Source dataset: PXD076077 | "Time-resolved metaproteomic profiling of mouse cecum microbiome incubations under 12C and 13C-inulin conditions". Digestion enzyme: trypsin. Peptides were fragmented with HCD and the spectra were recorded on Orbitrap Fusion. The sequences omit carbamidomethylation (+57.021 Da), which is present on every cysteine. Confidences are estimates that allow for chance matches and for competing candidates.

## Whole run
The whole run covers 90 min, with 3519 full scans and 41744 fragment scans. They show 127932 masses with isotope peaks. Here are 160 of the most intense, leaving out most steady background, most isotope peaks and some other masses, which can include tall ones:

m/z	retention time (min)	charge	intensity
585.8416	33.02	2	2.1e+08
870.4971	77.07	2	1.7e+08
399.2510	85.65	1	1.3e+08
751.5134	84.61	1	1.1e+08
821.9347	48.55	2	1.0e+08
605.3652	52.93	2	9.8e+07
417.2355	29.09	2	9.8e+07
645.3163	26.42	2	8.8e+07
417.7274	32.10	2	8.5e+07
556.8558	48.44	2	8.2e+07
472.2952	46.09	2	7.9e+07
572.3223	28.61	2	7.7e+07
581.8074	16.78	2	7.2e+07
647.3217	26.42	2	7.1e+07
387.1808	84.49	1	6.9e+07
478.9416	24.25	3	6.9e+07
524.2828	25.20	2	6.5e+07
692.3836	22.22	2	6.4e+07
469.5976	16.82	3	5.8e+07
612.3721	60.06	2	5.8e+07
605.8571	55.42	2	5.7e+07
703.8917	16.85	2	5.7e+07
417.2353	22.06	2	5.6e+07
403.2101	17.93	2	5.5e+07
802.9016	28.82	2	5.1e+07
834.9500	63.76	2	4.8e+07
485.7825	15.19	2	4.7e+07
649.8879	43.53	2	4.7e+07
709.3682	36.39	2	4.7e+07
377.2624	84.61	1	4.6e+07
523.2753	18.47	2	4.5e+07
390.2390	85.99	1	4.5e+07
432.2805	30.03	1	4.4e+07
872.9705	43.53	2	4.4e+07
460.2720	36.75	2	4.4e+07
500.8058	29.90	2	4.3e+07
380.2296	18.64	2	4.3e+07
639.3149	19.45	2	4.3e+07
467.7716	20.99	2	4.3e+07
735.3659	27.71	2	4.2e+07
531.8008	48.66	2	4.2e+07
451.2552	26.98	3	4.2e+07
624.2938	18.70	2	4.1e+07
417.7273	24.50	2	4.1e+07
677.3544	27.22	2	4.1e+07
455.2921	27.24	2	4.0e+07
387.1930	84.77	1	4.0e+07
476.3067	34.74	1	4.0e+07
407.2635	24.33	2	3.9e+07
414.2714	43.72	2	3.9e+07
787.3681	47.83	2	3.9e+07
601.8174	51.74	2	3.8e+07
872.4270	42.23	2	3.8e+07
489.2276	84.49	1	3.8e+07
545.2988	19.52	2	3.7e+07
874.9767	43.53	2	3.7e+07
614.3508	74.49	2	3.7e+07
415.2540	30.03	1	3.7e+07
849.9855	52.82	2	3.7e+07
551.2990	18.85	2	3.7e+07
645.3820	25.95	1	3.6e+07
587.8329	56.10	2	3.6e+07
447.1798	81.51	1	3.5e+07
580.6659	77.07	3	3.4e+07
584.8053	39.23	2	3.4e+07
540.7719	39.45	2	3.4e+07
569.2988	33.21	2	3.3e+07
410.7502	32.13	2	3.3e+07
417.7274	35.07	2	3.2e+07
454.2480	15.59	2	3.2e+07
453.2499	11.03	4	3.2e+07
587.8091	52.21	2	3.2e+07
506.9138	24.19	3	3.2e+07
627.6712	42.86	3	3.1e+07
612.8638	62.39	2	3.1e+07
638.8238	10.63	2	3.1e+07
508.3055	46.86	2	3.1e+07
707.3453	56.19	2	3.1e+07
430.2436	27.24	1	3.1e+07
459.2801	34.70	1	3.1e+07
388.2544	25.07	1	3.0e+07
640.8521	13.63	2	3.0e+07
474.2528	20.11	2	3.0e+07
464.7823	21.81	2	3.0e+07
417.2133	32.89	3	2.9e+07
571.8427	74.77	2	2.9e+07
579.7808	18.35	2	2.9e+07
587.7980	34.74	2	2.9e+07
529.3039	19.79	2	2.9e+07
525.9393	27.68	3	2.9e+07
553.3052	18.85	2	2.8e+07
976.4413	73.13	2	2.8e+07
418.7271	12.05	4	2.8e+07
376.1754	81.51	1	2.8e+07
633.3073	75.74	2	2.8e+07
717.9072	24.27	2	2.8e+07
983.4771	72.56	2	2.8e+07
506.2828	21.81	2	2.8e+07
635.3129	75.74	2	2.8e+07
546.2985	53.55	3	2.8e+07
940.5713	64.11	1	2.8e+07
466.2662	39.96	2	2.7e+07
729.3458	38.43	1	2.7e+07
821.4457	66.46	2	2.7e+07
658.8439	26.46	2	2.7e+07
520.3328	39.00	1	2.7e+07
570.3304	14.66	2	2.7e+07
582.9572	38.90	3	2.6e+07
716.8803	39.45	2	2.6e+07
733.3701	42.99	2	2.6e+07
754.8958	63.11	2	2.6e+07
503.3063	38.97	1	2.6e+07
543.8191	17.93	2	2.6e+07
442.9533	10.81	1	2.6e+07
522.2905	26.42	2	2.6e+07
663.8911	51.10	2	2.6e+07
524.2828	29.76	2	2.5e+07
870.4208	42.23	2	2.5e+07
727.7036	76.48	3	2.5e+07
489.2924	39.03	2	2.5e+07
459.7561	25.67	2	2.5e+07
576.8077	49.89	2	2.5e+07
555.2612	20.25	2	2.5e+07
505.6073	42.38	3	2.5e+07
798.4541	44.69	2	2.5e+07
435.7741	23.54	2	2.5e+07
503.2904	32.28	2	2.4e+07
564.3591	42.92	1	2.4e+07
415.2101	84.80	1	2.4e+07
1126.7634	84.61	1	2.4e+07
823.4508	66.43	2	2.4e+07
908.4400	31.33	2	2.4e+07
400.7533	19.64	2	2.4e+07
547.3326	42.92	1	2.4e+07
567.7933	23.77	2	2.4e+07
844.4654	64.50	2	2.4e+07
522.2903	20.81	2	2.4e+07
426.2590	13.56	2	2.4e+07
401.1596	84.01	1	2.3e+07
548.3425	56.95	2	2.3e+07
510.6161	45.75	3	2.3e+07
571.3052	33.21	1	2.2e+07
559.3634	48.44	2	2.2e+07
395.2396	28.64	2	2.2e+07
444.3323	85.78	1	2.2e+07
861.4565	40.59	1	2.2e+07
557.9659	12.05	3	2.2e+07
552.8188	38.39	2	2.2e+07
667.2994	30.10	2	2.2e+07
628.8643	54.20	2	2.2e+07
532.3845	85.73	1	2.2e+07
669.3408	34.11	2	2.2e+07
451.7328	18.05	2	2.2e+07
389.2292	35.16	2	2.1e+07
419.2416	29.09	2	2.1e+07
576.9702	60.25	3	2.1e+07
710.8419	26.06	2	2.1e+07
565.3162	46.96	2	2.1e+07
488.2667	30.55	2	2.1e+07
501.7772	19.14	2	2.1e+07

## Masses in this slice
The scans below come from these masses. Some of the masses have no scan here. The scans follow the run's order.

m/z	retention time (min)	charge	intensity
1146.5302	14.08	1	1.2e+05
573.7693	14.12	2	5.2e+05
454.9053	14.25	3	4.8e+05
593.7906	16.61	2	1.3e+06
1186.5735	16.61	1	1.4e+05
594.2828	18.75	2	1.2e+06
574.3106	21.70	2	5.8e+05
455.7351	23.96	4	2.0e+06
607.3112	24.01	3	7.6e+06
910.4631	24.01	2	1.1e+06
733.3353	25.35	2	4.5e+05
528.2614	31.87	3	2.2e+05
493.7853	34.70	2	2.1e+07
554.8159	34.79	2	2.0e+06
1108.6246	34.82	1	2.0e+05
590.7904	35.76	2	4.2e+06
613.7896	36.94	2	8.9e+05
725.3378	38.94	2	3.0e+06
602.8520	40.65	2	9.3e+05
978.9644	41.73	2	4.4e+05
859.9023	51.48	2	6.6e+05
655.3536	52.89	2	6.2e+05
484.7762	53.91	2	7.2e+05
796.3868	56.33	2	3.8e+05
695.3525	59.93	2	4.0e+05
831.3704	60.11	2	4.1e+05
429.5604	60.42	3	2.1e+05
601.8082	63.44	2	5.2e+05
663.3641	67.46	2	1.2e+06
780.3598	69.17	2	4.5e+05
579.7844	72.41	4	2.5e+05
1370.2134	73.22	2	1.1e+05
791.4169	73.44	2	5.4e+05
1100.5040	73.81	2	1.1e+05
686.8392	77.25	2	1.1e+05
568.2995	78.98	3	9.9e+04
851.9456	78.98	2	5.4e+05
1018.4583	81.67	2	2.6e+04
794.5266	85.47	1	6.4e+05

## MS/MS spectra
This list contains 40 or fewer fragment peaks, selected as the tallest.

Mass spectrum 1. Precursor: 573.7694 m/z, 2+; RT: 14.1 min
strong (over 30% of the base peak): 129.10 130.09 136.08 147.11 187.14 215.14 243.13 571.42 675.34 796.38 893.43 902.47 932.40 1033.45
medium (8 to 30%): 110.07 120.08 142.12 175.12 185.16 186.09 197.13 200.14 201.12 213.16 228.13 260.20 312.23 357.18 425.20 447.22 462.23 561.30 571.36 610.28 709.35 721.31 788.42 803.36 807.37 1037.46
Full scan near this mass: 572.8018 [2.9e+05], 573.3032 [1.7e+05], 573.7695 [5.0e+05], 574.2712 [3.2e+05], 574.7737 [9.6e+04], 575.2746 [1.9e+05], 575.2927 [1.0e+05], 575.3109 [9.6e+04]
Match: ITESQYYDK (firm)
Labelled peaks: 147.11 is y1, 425.20 is y3, 803.36 is y6, 932.40 is y7, 1033.45 is y8, 215.14 is b2, 129.10 is y1-H2O, 130.09 is y1-NH3, 197.13 is b2-H2O, 187.14 is a2, 136.08 is imm. Y

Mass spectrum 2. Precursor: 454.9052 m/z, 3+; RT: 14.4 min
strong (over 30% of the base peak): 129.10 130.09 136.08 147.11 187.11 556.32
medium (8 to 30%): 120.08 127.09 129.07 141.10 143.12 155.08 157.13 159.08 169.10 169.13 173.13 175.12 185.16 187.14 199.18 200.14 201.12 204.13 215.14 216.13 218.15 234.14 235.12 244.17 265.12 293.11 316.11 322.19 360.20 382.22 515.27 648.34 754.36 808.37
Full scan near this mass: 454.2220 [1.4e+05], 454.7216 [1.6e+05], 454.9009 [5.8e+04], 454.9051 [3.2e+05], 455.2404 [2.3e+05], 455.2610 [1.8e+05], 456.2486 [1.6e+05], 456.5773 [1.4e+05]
Match: YEADLSKPVGQR (good)
Labelled peaks: 175.12 is y1, 360.20 is y3, 556.32 is y5, 293.11 is b2, 265.12 is a2, 316.11 is int EAD, 136.08 is imm. Y

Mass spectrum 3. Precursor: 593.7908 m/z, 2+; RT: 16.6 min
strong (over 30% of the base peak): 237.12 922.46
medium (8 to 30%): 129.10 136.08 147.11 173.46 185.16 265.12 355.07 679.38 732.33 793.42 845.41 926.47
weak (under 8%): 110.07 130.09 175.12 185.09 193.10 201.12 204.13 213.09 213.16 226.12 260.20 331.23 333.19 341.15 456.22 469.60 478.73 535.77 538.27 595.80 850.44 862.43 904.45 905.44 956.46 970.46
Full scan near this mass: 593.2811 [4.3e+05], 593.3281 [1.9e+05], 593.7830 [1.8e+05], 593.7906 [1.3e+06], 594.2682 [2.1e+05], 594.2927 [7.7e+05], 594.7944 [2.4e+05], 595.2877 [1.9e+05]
Match: TYENGYQAIK (firm)
Labelled peaks: 147.11 is y1, 260.20 is y2, 331.23 is y3, 679.38 is y6, 793.42 is y7, 922.46 is y8, 265.12 is b2, 129.10 is y1-H2O, 130.09 is y1-NH3, 904.45 is y8-H2O, 905.44 is y8-NH3, 237.12 is a2, 136.08 is imm. Y

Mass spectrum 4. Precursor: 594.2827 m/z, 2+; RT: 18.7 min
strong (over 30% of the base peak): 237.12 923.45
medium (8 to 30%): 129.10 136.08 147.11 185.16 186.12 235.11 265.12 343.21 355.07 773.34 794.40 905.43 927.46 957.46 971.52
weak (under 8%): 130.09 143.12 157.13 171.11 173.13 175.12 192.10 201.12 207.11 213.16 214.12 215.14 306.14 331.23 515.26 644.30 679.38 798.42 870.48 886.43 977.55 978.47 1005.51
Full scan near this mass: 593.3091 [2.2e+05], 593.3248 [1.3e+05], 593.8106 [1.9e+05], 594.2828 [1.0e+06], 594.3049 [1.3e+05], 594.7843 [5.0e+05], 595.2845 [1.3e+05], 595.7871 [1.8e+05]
Compared with scan 3, the neutral mass is about 0.98 Da heavier. Shared peaks include that scan's b2, y1, y3 and y6. Moved by the same mass: scan 3's y7 to 794.40, y8 to 923.45.
Match: TYEN(deam)GYQAIK (firm)
Labelled peaks: 147.11 is y1, 331.23 is y3, 679.38 is y6, 794.40 is y7, 923.45 is y8, 265.12 is b2, 129.10 is y1-H2O, 130.09 is y1-NH3, 905.43 is y8-H2O, 237.12 is a2, 136.08 is imm. Y

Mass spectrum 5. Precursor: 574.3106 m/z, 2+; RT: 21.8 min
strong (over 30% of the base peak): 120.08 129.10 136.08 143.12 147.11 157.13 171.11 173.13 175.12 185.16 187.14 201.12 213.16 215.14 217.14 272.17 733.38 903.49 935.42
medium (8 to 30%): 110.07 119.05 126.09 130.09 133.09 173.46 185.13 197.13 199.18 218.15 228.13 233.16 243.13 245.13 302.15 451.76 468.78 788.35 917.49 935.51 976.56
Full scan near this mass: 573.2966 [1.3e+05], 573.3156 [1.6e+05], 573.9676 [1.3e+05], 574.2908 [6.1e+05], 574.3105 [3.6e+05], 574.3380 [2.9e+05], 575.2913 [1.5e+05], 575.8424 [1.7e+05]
Match: MLGITTNAQAK (firm)
Labelled peaks: 147.11 is y1, 218.15 is y2, 733.38 is y7, 903.49 is y9, 245.13 is b2, 302.15 is b3, 129.10 is y1-H2O, 130.09 is y1-NH3, 201.12 is y2-NH3, 217.14 is a2

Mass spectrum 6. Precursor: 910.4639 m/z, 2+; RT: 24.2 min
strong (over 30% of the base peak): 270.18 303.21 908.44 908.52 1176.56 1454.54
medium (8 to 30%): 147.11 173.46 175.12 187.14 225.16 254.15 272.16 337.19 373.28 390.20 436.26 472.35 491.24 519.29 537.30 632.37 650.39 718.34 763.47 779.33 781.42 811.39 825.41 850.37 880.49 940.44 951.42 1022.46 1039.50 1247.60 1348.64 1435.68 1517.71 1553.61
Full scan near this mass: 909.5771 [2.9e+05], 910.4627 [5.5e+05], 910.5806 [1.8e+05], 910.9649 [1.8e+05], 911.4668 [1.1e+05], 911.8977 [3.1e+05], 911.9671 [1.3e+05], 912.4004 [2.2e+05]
Match: GITISTAHVEYETDKR (firm)
Labelled peaks: 175.12 is y1, 303.21 is y2, 519.29 is y4, 811.39 is y6, 940.44 is y7, 1039.50 is y8, 1176.56 is y9, 1247.60 is y10, 1348.64 is y11, 1435.68 is y12, 718.34 is y12^2+, 825.41 is y14^2+, 272.16 is b3, 781.42 is b8, 880.49 is b9, 1517.71 is b14, 254.15 is b3-H2O

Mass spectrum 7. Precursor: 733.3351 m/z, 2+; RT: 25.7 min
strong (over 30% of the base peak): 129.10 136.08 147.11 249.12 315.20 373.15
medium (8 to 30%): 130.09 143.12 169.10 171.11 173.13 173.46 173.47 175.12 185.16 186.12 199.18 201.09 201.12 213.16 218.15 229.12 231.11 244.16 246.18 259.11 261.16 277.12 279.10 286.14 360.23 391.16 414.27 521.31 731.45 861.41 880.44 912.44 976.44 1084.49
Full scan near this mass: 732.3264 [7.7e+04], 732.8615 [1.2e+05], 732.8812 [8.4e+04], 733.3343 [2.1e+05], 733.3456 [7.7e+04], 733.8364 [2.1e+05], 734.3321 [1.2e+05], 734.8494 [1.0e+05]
Match: EFNVDNM(ox)GEVPAK (firm)
Labelled peaks: 147.11 is y1, 218.15 is y2, 315.20 is y3, 414.27 is y4, 861.41 is y8, 976.44 is y9, 277.12 is b2, 391.16 is b3, 129.10 is y1-H2O, 130.09 is y1-NH3, 201.12 is y2-NH3, 912.44 is y9-CH4SO, 259.11 is b2-H2O, 373.15 is b3-H2O, 249.12 is a2, 169.10 is int PA, 229.12 is int EV, 286.14 is int GEV

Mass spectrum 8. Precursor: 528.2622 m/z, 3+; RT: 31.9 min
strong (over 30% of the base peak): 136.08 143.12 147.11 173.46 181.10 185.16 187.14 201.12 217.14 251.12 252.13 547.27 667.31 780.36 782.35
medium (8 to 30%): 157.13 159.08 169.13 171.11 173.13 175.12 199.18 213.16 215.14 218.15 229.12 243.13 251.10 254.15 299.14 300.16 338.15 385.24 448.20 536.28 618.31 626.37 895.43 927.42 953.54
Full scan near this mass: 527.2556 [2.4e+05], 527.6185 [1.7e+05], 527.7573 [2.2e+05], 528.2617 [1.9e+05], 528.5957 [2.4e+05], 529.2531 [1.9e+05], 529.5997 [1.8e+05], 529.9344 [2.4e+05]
Match: EHAITDLNAAVDDAK (firm)
Labelled peaks: 147.11 is y1, 218.15 is y2, 448.20 is y4, 547.27 is y5, 618.31 is y6, 338.15 is b3, 667.31 is b6, 201.12 is y2-NH3

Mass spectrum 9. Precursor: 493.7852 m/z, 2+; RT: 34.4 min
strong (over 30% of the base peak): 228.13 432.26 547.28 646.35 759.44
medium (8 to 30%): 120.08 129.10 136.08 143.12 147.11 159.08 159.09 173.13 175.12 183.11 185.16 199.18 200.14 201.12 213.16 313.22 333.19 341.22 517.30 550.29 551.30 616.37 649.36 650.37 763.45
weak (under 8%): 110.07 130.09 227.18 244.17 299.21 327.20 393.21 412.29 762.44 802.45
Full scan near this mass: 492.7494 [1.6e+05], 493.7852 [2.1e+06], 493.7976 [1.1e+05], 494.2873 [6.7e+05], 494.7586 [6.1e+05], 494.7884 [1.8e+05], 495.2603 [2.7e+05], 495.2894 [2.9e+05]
Match: GGLLVDVGTR (firm)
Labelled peaks: 175.12 is y1, 333.19 is y3, 432.26 is y4, 547.28 is y5, 646.35 is y6, 759.44 is y7, 228.13 is b3, 341.22 is b4, 200.14 is a3, 313.22 is a4, 159.08 is int GT, 185.16 is int LV-CO, 199.18 is int LL-CO, 213.16 is int LV, 227.18 is int LL

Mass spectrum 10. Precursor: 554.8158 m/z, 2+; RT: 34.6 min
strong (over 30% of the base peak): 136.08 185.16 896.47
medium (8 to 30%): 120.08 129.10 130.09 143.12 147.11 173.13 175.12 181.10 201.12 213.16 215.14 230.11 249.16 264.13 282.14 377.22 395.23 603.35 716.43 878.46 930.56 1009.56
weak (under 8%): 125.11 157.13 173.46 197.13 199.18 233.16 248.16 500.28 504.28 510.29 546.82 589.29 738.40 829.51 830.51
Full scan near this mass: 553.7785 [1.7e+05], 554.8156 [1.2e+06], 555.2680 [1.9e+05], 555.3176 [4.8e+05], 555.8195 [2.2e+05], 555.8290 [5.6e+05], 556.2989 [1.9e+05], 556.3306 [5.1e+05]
Match: VIGTLDYVTK (firm)
Labelled peaks: 147.11 is y1, 248.16 is y2, 510.29 is y4, 738.40 is y6, 896.47 is y8, 1009.56 is y9, 213.16 is b2, 129.10 is y1-H2O, 130.09 is y1-NH3, 878.46 is y8-H2O, 185.16 is a2, 173.13 is int VT-CO, 197.13 is int TL-H2O, 201.12 is int VT, 215.14 is int TL, 136.08 is imm. Y

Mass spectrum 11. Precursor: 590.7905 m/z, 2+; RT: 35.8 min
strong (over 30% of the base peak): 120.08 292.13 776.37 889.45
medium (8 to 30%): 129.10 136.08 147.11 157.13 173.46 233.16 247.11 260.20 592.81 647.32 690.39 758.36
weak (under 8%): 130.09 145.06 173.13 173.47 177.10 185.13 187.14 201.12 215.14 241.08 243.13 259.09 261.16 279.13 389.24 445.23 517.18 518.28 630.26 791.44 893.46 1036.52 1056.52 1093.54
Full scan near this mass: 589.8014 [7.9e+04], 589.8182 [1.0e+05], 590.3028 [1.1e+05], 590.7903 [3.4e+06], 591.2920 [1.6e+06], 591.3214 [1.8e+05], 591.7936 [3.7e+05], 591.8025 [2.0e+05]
Match: QYLEEEELK (tentative) or QYELEEELK (speculative)
These differ by one swap of neighbours.
Labelled peaks (top candidate): 147.11 is y1, 260.20 is y2, 389.24 is y3, 518.28 is y4, 647.32 is y5, 776.37 is y6, 889.45 is y7, 445.23 is y7^2+, 292.13 is b2, 129.10 is y1-H2O, 130.09 is y1-NH3, 758.36 is y6-H2O, 215.14 is int LE-CO, 241.08 is int EE-H2O, 243.13 is int LE, 259.09 is int EE, 517.18 is int EEEE, 136.08 is imm. Y

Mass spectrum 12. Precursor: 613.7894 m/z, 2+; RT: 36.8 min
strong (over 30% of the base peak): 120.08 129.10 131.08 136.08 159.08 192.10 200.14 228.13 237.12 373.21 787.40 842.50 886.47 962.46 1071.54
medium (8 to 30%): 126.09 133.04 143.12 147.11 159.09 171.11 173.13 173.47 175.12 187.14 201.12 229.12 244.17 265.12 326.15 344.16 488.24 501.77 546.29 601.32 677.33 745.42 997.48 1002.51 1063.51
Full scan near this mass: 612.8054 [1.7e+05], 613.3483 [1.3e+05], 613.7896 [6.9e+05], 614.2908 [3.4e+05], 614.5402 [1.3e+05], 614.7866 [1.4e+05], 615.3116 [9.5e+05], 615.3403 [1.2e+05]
Match: YTGDIMGDLNK (firm)
Labelled peaks: 147.11 is y1, 546.29 is y5, 677.33 is y6, 962.46 is y9, 1063.51 is y10, 265.12 is b2, 129.10 is y1-H2O, 237.12 is a2, 136.08 is imm. Y

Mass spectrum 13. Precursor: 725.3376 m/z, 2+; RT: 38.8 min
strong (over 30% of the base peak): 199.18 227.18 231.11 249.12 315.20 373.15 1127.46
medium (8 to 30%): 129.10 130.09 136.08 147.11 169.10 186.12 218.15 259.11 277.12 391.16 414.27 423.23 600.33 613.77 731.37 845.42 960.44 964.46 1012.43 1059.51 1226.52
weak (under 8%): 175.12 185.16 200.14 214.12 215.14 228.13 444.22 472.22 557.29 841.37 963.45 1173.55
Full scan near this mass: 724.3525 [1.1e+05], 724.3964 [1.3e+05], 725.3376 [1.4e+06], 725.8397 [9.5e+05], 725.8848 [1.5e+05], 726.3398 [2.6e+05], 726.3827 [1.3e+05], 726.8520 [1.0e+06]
Relative to scan 7, this peptide measures about 16.00 Da lighter. Shared peaks include that scan's b2, b3, y1, y2, y3 and y4. Shifted by that mass: scan 7's y8 to 845.42, y9 to 960.44.
Match: EFNVDNMGEVPAK (firm)
Labelled peaks: 147.11 is y1, 218.15 is y2, 315.20 is y3, 414.27 is y4, 600.33 is y6, 731.37 is y7, 845.42 is y8, 960.44 is y9, 1059.51 is y10, 1173.55 is y11, 277.12 is b2, 391.16 is b3, 129.10 is y1-H2O, 130.09 is y1-NH3, 200.14 is y2-H2O, 259.11 is b2-H2O, 373.15 is b3-H2O, 472.22 is b4-H2O, 249.12 is a2, 169.10 is int PA, 186.12 is int NV-CO, 214.12 is int NV

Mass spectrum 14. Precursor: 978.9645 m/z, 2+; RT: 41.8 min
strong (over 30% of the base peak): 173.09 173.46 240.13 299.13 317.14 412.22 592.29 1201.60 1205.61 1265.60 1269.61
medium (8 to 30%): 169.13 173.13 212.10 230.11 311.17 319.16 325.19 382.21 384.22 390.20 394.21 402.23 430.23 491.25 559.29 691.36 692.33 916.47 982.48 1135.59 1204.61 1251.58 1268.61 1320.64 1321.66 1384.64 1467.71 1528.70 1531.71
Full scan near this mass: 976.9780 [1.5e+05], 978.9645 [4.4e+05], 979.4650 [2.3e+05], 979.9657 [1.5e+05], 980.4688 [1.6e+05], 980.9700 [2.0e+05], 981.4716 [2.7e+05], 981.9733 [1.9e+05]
Match: TAGSIFDPTQTM(ox)VTTAGDK (good)
Labelled peaks: 319.16 is y3, 390.20 is y4, 491.25 is y5, 592.29 is y6, 691.36 is y7, 1265.60 is y12, 173.09 is b2, 230.11 is b3, 317.14 is b4, 430.23 is b5, 692.33 is b7, 1201.60 is y12-CH4SO, 212.10 is b3-H2O, 299.13 is b4-H2O, 412.22 is b5-H2O, 559.29 is b6-H2O, 402.23 is a5

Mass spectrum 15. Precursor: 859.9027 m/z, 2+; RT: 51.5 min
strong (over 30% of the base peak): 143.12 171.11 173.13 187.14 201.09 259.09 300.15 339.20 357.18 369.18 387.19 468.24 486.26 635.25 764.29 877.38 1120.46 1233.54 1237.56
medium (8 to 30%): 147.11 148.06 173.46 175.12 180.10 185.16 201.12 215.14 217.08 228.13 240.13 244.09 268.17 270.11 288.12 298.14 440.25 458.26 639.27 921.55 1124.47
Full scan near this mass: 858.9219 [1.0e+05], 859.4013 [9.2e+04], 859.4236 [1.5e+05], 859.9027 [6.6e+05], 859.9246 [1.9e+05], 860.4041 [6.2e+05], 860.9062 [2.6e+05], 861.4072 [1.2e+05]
Match: VAESVINELEKDDEE (firm)
Labelled peaks: 148.06 is y1, 635.25 is y5, 764.29 is y6, 877.38 is y7, 1120.46 is y9, 1233.54 is y10, 171.11 is b2, 300.15 is b3, 387.19 is b4, 486.26 is b5, 259.09 is y2-H2O, 369.18 is b4-H2O, 468.24 is b5-H2O, 143.12 is a2, 458.26 is a5, 201.09 is int AE, 217.08 is int ES, 228.13 is int IN, 244.09 is int NE, 270.11 is int AES-H2O, 288.12 is int AES, 357.18 is int INE

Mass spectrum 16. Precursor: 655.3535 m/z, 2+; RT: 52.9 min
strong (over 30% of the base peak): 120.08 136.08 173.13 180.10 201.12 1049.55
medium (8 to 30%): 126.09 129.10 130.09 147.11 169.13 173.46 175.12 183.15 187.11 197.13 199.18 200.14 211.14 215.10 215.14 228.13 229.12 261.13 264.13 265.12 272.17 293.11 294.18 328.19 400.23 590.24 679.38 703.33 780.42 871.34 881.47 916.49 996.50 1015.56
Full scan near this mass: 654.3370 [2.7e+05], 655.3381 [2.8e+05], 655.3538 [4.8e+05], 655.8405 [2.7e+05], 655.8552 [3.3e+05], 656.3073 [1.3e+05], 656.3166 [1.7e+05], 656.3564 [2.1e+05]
Match: LSLDTTGQSLFK (firm)
Labelled peaks: 147.11 is y1, 294.18 is y2, 679.38 is y6, 780.42 is y7, 881.47 is y8, 996.50 is y9, 201.12 is b2, 129.10 is y1-H2O, 130.09 is y1-NH3, 173.13 is a2, 120.08 is imm. F

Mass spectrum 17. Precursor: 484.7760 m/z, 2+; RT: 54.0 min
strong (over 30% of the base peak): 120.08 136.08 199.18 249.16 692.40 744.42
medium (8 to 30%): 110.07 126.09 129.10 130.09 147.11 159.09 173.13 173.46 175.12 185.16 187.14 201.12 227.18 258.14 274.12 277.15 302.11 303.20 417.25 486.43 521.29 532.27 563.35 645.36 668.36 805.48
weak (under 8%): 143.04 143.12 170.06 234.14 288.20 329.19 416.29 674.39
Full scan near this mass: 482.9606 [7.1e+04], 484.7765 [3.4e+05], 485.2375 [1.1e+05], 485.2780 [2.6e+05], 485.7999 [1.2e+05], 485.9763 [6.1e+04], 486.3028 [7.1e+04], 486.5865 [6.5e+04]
Match: YLEFLGVK (firm)
Labelled peaks: 147.11 is y1, 303.20 is y3, 416.29 is y4, 563.35 is y5, 692.40 is y6, 805.48 is y7, 277.15 is b2, 129.10 is y1-H2O, 130.09 is y1-NH3, 674.39 is y6-H2O, 249.16 is a2, 417.25 is int FLGV, 120.08 is imm. F, 136.08 is imm. Y

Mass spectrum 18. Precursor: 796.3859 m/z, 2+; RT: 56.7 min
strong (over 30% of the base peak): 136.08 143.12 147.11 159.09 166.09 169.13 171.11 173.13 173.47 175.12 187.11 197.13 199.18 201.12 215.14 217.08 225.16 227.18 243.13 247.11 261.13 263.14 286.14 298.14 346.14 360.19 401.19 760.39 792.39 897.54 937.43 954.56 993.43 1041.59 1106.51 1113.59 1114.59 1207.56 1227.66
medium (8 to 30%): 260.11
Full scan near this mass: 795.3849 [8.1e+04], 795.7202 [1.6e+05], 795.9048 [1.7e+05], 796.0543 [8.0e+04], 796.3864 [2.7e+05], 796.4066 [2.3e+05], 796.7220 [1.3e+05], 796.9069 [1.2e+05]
Match: AVDVTLSYFNDGYK (good)
Labelled peaks: 147.11 is y1, 993.43 is y8, 1106.51 is y9, 1207.56 is y10, 171.11 is b2, 286.14 is b3, 143.12 is a2, 136.08 is imm. Y

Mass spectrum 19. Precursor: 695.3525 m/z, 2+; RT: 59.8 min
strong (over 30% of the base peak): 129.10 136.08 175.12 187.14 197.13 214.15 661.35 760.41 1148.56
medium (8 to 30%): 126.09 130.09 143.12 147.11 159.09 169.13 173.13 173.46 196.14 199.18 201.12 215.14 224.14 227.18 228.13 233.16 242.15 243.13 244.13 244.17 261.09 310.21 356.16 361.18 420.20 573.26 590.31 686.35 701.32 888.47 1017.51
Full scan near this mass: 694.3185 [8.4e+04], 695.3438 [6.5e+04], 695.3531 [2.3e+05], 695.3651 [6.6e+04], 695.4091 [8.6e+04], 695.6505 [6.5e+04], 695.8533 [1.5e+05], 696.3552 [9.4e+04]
Match: QLMEQVAGLMGGR (firm)
Labelled peaks: 175.12 is y1, 420.20 is y4, 590.31 is y6, 661.35 is y7, 760.41 is y8, 888.47 is y9, 1017.51 is y10, 1148.56 is y11, 242.15 is b2, 224.14 is b2-H2O, 356.16 is b3-NH3, 214.15 is a2, 686.35 is parent-H2O^2+, 228.13 is int VAG

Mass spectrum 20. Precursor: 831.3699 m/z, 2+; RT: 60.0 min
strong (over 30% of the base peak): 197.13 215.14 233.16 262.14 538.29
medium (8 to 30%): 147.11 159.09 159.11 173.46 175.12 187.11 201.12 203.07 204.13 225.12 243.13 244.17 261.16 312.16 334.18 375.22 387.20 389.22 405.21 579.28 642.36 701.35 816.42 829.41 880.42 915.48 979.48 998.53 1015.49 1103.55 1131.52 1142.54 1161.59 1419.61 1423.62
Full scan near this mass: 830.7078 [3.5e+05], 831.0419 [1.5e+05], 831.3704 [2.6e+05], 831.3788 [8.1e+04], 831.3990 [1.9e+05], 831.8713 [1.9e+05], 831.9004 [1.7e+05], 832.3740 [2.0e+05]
Match: ELSDSDWQYYLDK (firm)
Labelled peaks: 147.11 is y1, 262.14 is y2, 375.22 is y3, 538.29 is y4, 701.35 is y5, 829.41 is y6, 1015.49 is y7, 1419.61 is y11, 243.13 is b2, 225.12 is b2-H2O, 312.16 is b3-H2O, 215.14 is a2, 201.12 is int LS, 203.07 is int SD, 159.09 is imm. W

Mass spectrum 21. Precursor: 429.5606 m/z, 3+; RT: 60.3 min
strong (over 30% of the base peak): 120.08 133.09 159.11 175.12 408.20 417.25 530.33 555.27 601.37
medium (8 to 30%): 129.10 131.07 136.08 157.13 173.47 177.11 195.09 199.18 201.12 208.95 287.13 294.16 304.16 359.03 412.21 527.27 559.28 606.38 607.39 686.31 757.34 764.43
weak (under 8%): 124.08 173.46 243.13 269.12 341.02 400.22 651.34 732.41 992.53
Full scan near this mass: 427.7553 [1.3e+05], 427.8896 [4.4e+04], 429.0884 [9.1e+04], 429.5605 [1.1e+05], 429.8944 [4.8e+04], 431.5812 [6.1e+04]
Match: HGVNFMALLER (firm)
Labelled peaks: 175.12 is y1, 304.16 is y2, 417.25 is y3, 530.33 is y4, 601.37 is y5, 732.41 is y6, 195.09 is b2, 294.16 is b3, 408.20 is b4, 555.27 is b5, 686.31 is b6, 757.34 is b7, 287.13 is y2-NH3, 400.22 is y3-NH3, 527.27 is a5, 243.13 is int LE, 120.08 is imm. F

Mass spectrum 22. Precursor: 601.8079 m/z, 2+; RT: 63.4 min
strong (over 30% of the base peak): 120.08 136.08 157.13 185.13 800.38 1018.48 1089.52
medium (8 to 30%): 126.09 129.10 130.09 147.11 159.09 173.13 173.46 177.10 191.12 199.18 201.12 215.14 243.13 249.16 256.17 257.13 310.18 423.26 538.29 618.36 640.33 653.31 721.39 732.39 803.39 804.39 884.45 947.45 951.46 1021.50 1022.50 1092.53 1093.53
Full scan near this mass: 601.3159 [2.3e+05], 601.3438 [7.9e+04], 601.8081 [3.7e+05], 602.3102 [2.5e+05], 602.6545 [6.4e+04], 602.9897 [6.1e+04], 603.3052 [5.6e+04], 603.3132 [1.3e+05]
Match: IAAFFDDLYK (firm)
Labelled peaks: 147.11 is y1, 310.18 is y2, 423.26 is y3, 538.29 is y4, 653.31 is y5, 800.38 is y6, 947.45 is y7, 1018.48 is y8, 1089.52 is y9, 185.13 is b2, 256.17 is b3, 129.10 is y1-H2O, 130.09 is y1-NH3, 157.13 is a2, 120.08 is imm. F, 136.08 is imm. Y

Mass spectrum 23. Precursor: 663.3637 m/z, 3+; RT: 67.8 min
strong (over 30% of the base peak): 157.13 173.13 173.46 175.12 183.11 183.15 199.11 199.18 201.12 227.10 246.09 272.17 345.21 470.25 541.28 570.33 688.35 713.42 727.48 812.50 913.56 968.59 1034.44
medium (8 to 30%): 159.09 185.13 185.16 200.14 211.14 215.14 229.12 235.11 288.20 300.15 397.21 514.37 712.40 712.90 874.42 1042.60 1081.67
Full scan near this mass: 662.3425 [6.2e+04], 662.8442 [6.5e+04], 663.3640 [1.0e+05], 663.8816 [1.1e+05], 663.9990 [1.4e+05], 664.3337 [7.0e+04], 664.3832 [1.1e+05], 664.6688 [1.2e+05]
Match: EVNSGRM(ox)NLGVVTLNLPR at M+3 (fair)
Labelled peaks: 175.12 is y1, 272.17 is y2, 713.42 is y6, 812.50 is y7, 968.59 is y9, 1081.67 is y10, 229.12 is b2, 201.12 is a2

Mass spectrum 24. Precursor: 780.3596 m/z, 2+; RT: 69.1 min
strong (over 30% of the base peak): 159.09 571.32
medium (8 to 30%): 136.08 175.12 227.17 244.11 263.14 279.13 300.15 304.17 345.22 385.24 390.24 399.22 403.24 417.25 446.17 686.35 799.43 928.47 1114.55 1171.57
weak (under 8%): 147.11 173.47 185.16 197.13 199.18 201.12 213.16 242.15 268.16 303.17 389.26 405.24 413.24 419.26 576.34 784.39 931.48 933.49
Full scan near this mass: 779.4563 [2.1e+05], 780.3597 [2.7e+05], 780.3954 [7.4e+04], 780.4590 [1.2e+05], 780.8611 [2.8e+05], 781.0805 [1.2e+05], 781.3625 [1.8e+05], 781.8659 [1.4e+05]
Match: SDWGWEIDPEGLR (firm)
Labelled peaks: 175.12 is y1, 345.22 is y3, 571.32 is y5, 686.35 is y6, 799.43 is y7, 928.47 is y8, 1114.55 is y9, 1171.57 is y10, 446.17 is b4, 244.11 is int WG, 300.15 is int EGL, 159.09 is imm. W

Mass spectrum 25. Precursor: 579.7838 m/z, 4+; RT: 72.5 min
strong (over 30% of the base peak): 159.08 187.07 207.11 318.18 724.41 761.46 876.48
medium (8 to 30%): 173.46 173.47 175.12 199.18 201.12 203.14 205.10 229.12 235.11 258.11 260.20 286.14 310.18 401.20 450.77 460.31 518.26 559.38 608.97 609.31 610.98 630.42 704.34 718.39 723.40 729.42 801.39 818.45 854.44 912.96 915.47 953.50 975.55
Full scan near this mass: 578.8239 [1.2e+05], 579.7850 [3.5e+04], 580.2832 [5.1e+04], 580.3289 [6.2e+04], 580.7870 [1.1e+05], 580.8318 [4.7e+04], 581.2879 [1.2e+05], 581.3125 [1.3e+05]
Match: YADAAPMLHEMADLHNILYK (tentative)
Labelled peaks: 310.18 is y2, 450.77 is y7^2+, 912.96 is y15^2+, 608.97 is y15^3+, 235.11 is b2, 207.11 is a2, 609.31 is y15^3+ M+1

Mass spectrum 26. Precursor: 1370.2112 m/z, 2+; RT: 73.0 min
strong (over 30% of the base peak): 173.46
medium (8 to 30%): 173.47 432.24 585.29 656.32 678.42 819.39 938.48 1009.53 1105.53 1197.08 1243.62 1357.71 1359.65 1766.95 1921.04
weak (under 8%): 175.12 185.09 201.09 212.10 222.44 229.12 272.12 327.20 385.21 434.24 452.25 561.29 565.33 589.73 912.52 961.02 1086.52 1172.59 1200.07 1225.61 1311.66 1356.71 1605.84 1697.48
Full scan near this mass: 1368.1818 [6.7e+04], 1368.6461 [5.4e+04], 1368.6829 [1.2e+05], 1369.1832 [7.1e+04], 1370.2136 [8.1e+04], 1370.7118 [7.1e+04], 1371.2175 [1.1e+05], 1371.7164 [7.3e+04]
Match: AIAEAEAYPGPSLIIAYAPCINHGIK (fair) or AIAEAEAYPGPSLIIAYAPCINHGLK (speculative)
Mass alone cannot separate the I and L versions.
Labelled peaks (top candidate): 938.48 is y8, 1009.53 is y9, 1172.59 is y10, 1243.62 is y11, 1356.71 is y12, 1766.95 is y16, 1921.04 is y18, 961.02 is y18^2+, 385.21 is b4, 585.29 is b6, 656.32 is b7, 819.39 is b8, 272.12 is int AEA, 452.25 is int PGPSL, 565.33 is int PGPSLI, 1357.71 is y12 M+1

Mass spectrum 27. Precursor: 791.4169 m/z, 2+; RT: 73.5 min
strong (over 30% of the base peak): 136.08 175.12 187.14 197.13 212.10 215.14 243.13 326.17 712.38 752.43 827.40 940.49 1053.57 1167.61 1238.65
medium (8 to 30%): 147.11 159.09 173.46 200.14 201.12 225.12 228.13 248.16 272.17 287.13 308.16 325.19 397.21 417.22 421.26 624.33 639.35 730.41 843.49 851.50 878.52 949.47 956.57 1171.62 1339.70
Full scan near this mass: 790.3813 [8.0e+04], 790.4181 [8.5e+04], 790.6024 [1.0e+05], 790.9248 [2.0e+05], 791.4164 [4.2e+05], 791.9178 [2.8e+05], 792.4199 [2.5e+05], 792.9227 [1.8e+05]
Match: ELTANLIDQYFVR (firm)
Labelled peaks: 175.12 is y1, 421.26 is y3, 712.38 is y5, 827.40 is y6, 940.49 is y7, 1053.57 is y8, 1167.61 is y9, 1238.65 is y10, 1339.70 is y11, 243.13 is b2, 225.12 is b2-H2O, 326.17 is b3-H2O, 397.21 is b4-H2O, 624.33 is b6-H2O, 215.14 is a2, 200.14 is int NL-CO, 228.13 is int NL, 287.13 is int TAN, 136.08 is imm. Y

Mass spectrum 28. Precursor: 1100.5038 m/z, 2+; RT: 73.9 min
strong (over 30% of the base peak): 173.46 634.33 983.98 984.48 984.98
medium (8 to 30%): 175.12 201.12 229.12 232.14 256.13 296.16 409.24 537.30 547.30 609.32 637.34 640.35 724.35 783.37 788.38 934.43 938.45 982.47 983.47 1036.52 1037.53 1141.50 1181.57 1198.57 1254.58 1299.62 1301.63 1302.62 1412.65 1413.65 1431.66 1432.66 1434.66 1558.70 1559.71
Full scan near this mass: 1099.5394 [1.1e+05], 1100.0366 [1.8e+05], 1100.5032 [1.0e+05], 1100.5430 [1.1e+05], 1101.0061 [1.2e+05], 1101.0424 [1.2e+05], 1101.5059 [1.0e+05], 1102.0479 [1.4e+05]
Match: TATVNDWSAICWADGEIYK (good)
Labelled peaks: 609.32 is y5, 724.35 is y6, 1141.50 is y9, 1254.58 is y10, 1412.65 is y12, 256.13 is b3-H2O, 1413.65 is y12 M+1

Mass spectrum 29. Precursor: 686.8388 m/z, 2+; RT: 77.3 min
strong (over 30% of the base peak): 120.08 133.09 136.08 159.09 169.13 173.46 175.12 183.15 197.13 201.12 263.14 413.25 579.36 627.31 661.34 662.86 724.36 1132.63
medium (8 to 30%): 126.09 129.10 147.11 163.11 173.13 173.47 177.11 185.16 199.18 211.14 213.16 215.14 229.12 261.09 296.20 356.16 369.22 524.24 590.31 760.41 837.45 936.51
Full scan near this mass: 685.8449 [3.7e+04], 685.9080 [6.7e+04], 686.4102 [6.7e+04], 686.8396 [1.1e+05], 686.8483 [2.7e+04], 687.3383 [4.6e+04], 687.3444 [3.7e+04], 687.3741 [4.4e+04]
Relative to scan 19, this peptide measures about 17.03 Da lighter. Shared peaks include scan 19's y1, y6, y7 and y8.
Match: (pyro)-QLMEQVAGLMGGR (good)
Labelled peaks: 175.12 is y1, 590.31 is y6, 661.34 is y7, 760.41 is y8, 356.16 is b3, 197.13 is a2

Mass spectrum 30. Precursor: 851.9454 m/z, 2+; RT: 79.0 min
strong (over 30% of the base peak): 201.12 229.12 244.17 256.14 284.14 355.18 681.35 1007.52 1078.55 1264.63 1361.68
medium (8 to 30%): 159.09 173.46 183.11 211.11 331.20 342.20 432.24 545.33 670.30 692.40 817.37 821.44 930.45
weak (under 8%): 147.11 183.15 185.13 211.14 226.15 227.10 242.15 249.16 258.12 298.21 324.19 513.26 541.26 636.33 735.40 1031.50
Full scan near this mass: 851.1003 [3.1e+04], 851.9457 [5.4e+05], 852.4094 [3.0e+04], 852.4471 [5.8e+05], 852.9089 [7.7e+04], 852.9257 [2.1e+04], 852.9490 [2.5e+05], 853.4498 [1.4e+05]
Match: EVIPWAWEFLTSPK (firm)
Labelled peaks: 147.11 is y1, 244.17 is y2, 331.20 is y3, 432.24 is y4, 545.33 is y5, 692.40 is y6, 821.44 is y7, 1007.52 is y8, 1078.55 is y9, 1264.63 is y10, 1361.68 is y11, 681.35 is y11^2+, 229.12 is b2, 342.20 is b3, 226.15 is y2-H2O, 211.11 is b2-H2O, 324.19 is b3-H2O, 201.12 is a2, 183.15 is int IP-CO, 211.14 is int IP, 256.14 is int PW-CO, 258.12 is int WA, 284.14 is int PW, 355.18 is int PWA, 541.26 is int PWAW, 670.30 is int PWAWE, 817.37 is int PWAWEF, 159.09 is imm. W

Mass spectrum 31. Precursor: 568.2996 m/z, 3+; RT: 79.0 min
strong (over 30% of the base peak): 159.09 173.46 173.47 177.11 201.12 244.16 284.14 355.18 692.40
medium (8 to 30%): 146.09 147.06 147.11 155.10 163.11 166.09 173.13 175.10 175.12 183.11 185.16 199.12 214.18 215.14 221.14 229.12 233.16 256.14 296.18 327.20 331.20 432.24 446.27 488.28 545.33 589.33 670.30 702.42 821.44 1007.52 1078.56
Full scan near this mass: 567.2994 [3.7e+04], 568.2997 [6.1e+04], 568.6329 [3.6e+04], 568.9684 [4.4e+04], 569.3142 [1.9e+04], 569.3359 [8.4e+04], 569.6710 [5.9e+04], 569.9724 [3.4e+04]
Same neutral mass as scan 30, at another charge and at about the same time. The peaks in common include scan 30's y2, y3, y4, y5, y6, y7, y8 and y9.
Match: EVIPWAWEFLTSPK (firm)
Labelled peaks: 147.11 is y1, 244.16 is y2, 331.20 is y3, 432.24 is y4, 545.33 is y5, 692.40 is y6, 821.44 is y7, 1007.52 is y8, 1078.56 is y9, 229.12 is b2, 201.12 is a2, 355.18 is int PWA, 670.30 is int PWAWE, 159.09 is imm. W

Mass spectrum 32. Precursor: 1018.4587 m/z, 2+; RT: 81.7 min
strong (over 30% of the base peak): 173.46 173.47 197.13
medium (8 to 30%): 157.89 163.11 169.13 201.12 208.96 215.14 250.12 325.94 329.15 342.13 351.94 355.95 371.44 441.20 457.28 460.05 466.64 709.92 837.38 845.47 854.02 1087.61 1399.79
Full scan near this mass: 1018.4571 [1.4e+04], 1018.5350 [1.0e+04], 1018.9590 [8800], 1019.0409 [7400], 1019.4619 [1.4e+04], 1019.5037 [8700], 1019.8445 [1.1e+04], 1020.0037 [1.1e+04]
Match: unassigned

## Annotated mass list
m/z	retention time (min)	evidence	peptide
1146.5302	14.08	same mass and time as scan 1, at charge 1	ITESQYYDK
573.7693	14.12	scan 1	ITESQYYDK
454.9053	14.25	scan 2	YEADLSKPVGQR
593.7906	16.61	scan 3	TYENGYQAIK
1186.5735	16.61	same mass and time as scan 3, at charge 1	TYENGYQAIK
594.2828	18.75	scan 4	TYEN(deam)GYQAIK
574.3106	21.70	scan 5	MLGITTNAQAK
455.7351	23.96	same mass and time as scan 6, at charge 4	GITISTAHVEYETDKR
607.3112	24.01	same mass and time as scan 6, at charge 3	GITISTAHVEYETDKR
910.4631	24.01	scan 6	GITISTAHVEYETDKR
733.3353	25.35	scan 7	EFNVDNM(ox)GEVPAK
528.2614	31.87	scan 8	EHAITDLNAAVDDAK
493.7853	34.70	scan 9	GGLLVDVGTR
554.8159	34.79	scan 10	VIGTLDYVTK
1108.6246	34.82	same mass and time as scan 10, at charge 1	VIGTLDYVTK
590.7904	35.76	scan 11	QYLEEEELK (uncertain)
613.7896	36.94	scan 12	YTGDIMGDLNK
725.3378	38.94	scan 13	EFNVDNMGEVPAK
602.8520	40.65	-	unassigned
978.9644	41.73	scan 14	TAGSIFDPTQTM(ox)VTTAGDK
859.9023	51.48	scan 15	VAESVINELEKDDEE
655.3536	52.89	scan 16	LSLDTTGQSLFK
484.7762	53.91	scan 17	YLEFLGVK
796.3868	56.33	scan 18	AVDVTLSYFNDGYK
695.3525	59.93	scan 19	QLMEQVAGLMGGR
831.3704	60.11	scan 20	ELSDSDWQYYLDK
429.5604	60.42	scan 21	HGVNFMALLER
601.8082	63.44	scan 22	IAAFFDDLYK
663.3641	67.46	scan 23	EVNSGRM(ox)NLGVVTLNLPR at M+3 (uncertain)
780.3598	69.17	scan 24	SDWGWEIDPEGLR
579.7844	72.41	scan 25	YADAAPMLHEMADLHNILYK (uncertain)
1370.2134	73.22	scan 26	AIAEAEAYPGPSLIIAYAPCINHGIK (I or L uncertain)
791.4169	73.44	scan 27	ELTANLIDQYFVR
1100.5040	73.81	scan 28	TATVNDWSAICWADGEIYK
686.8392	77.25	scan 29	(pyro)-QLMEQVAGLMGGR
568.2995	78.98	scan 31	EVIPWAWEFLTSPK
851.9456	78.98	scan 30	EVIPWAWEFLTSPK
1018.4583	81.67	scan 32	unassigned
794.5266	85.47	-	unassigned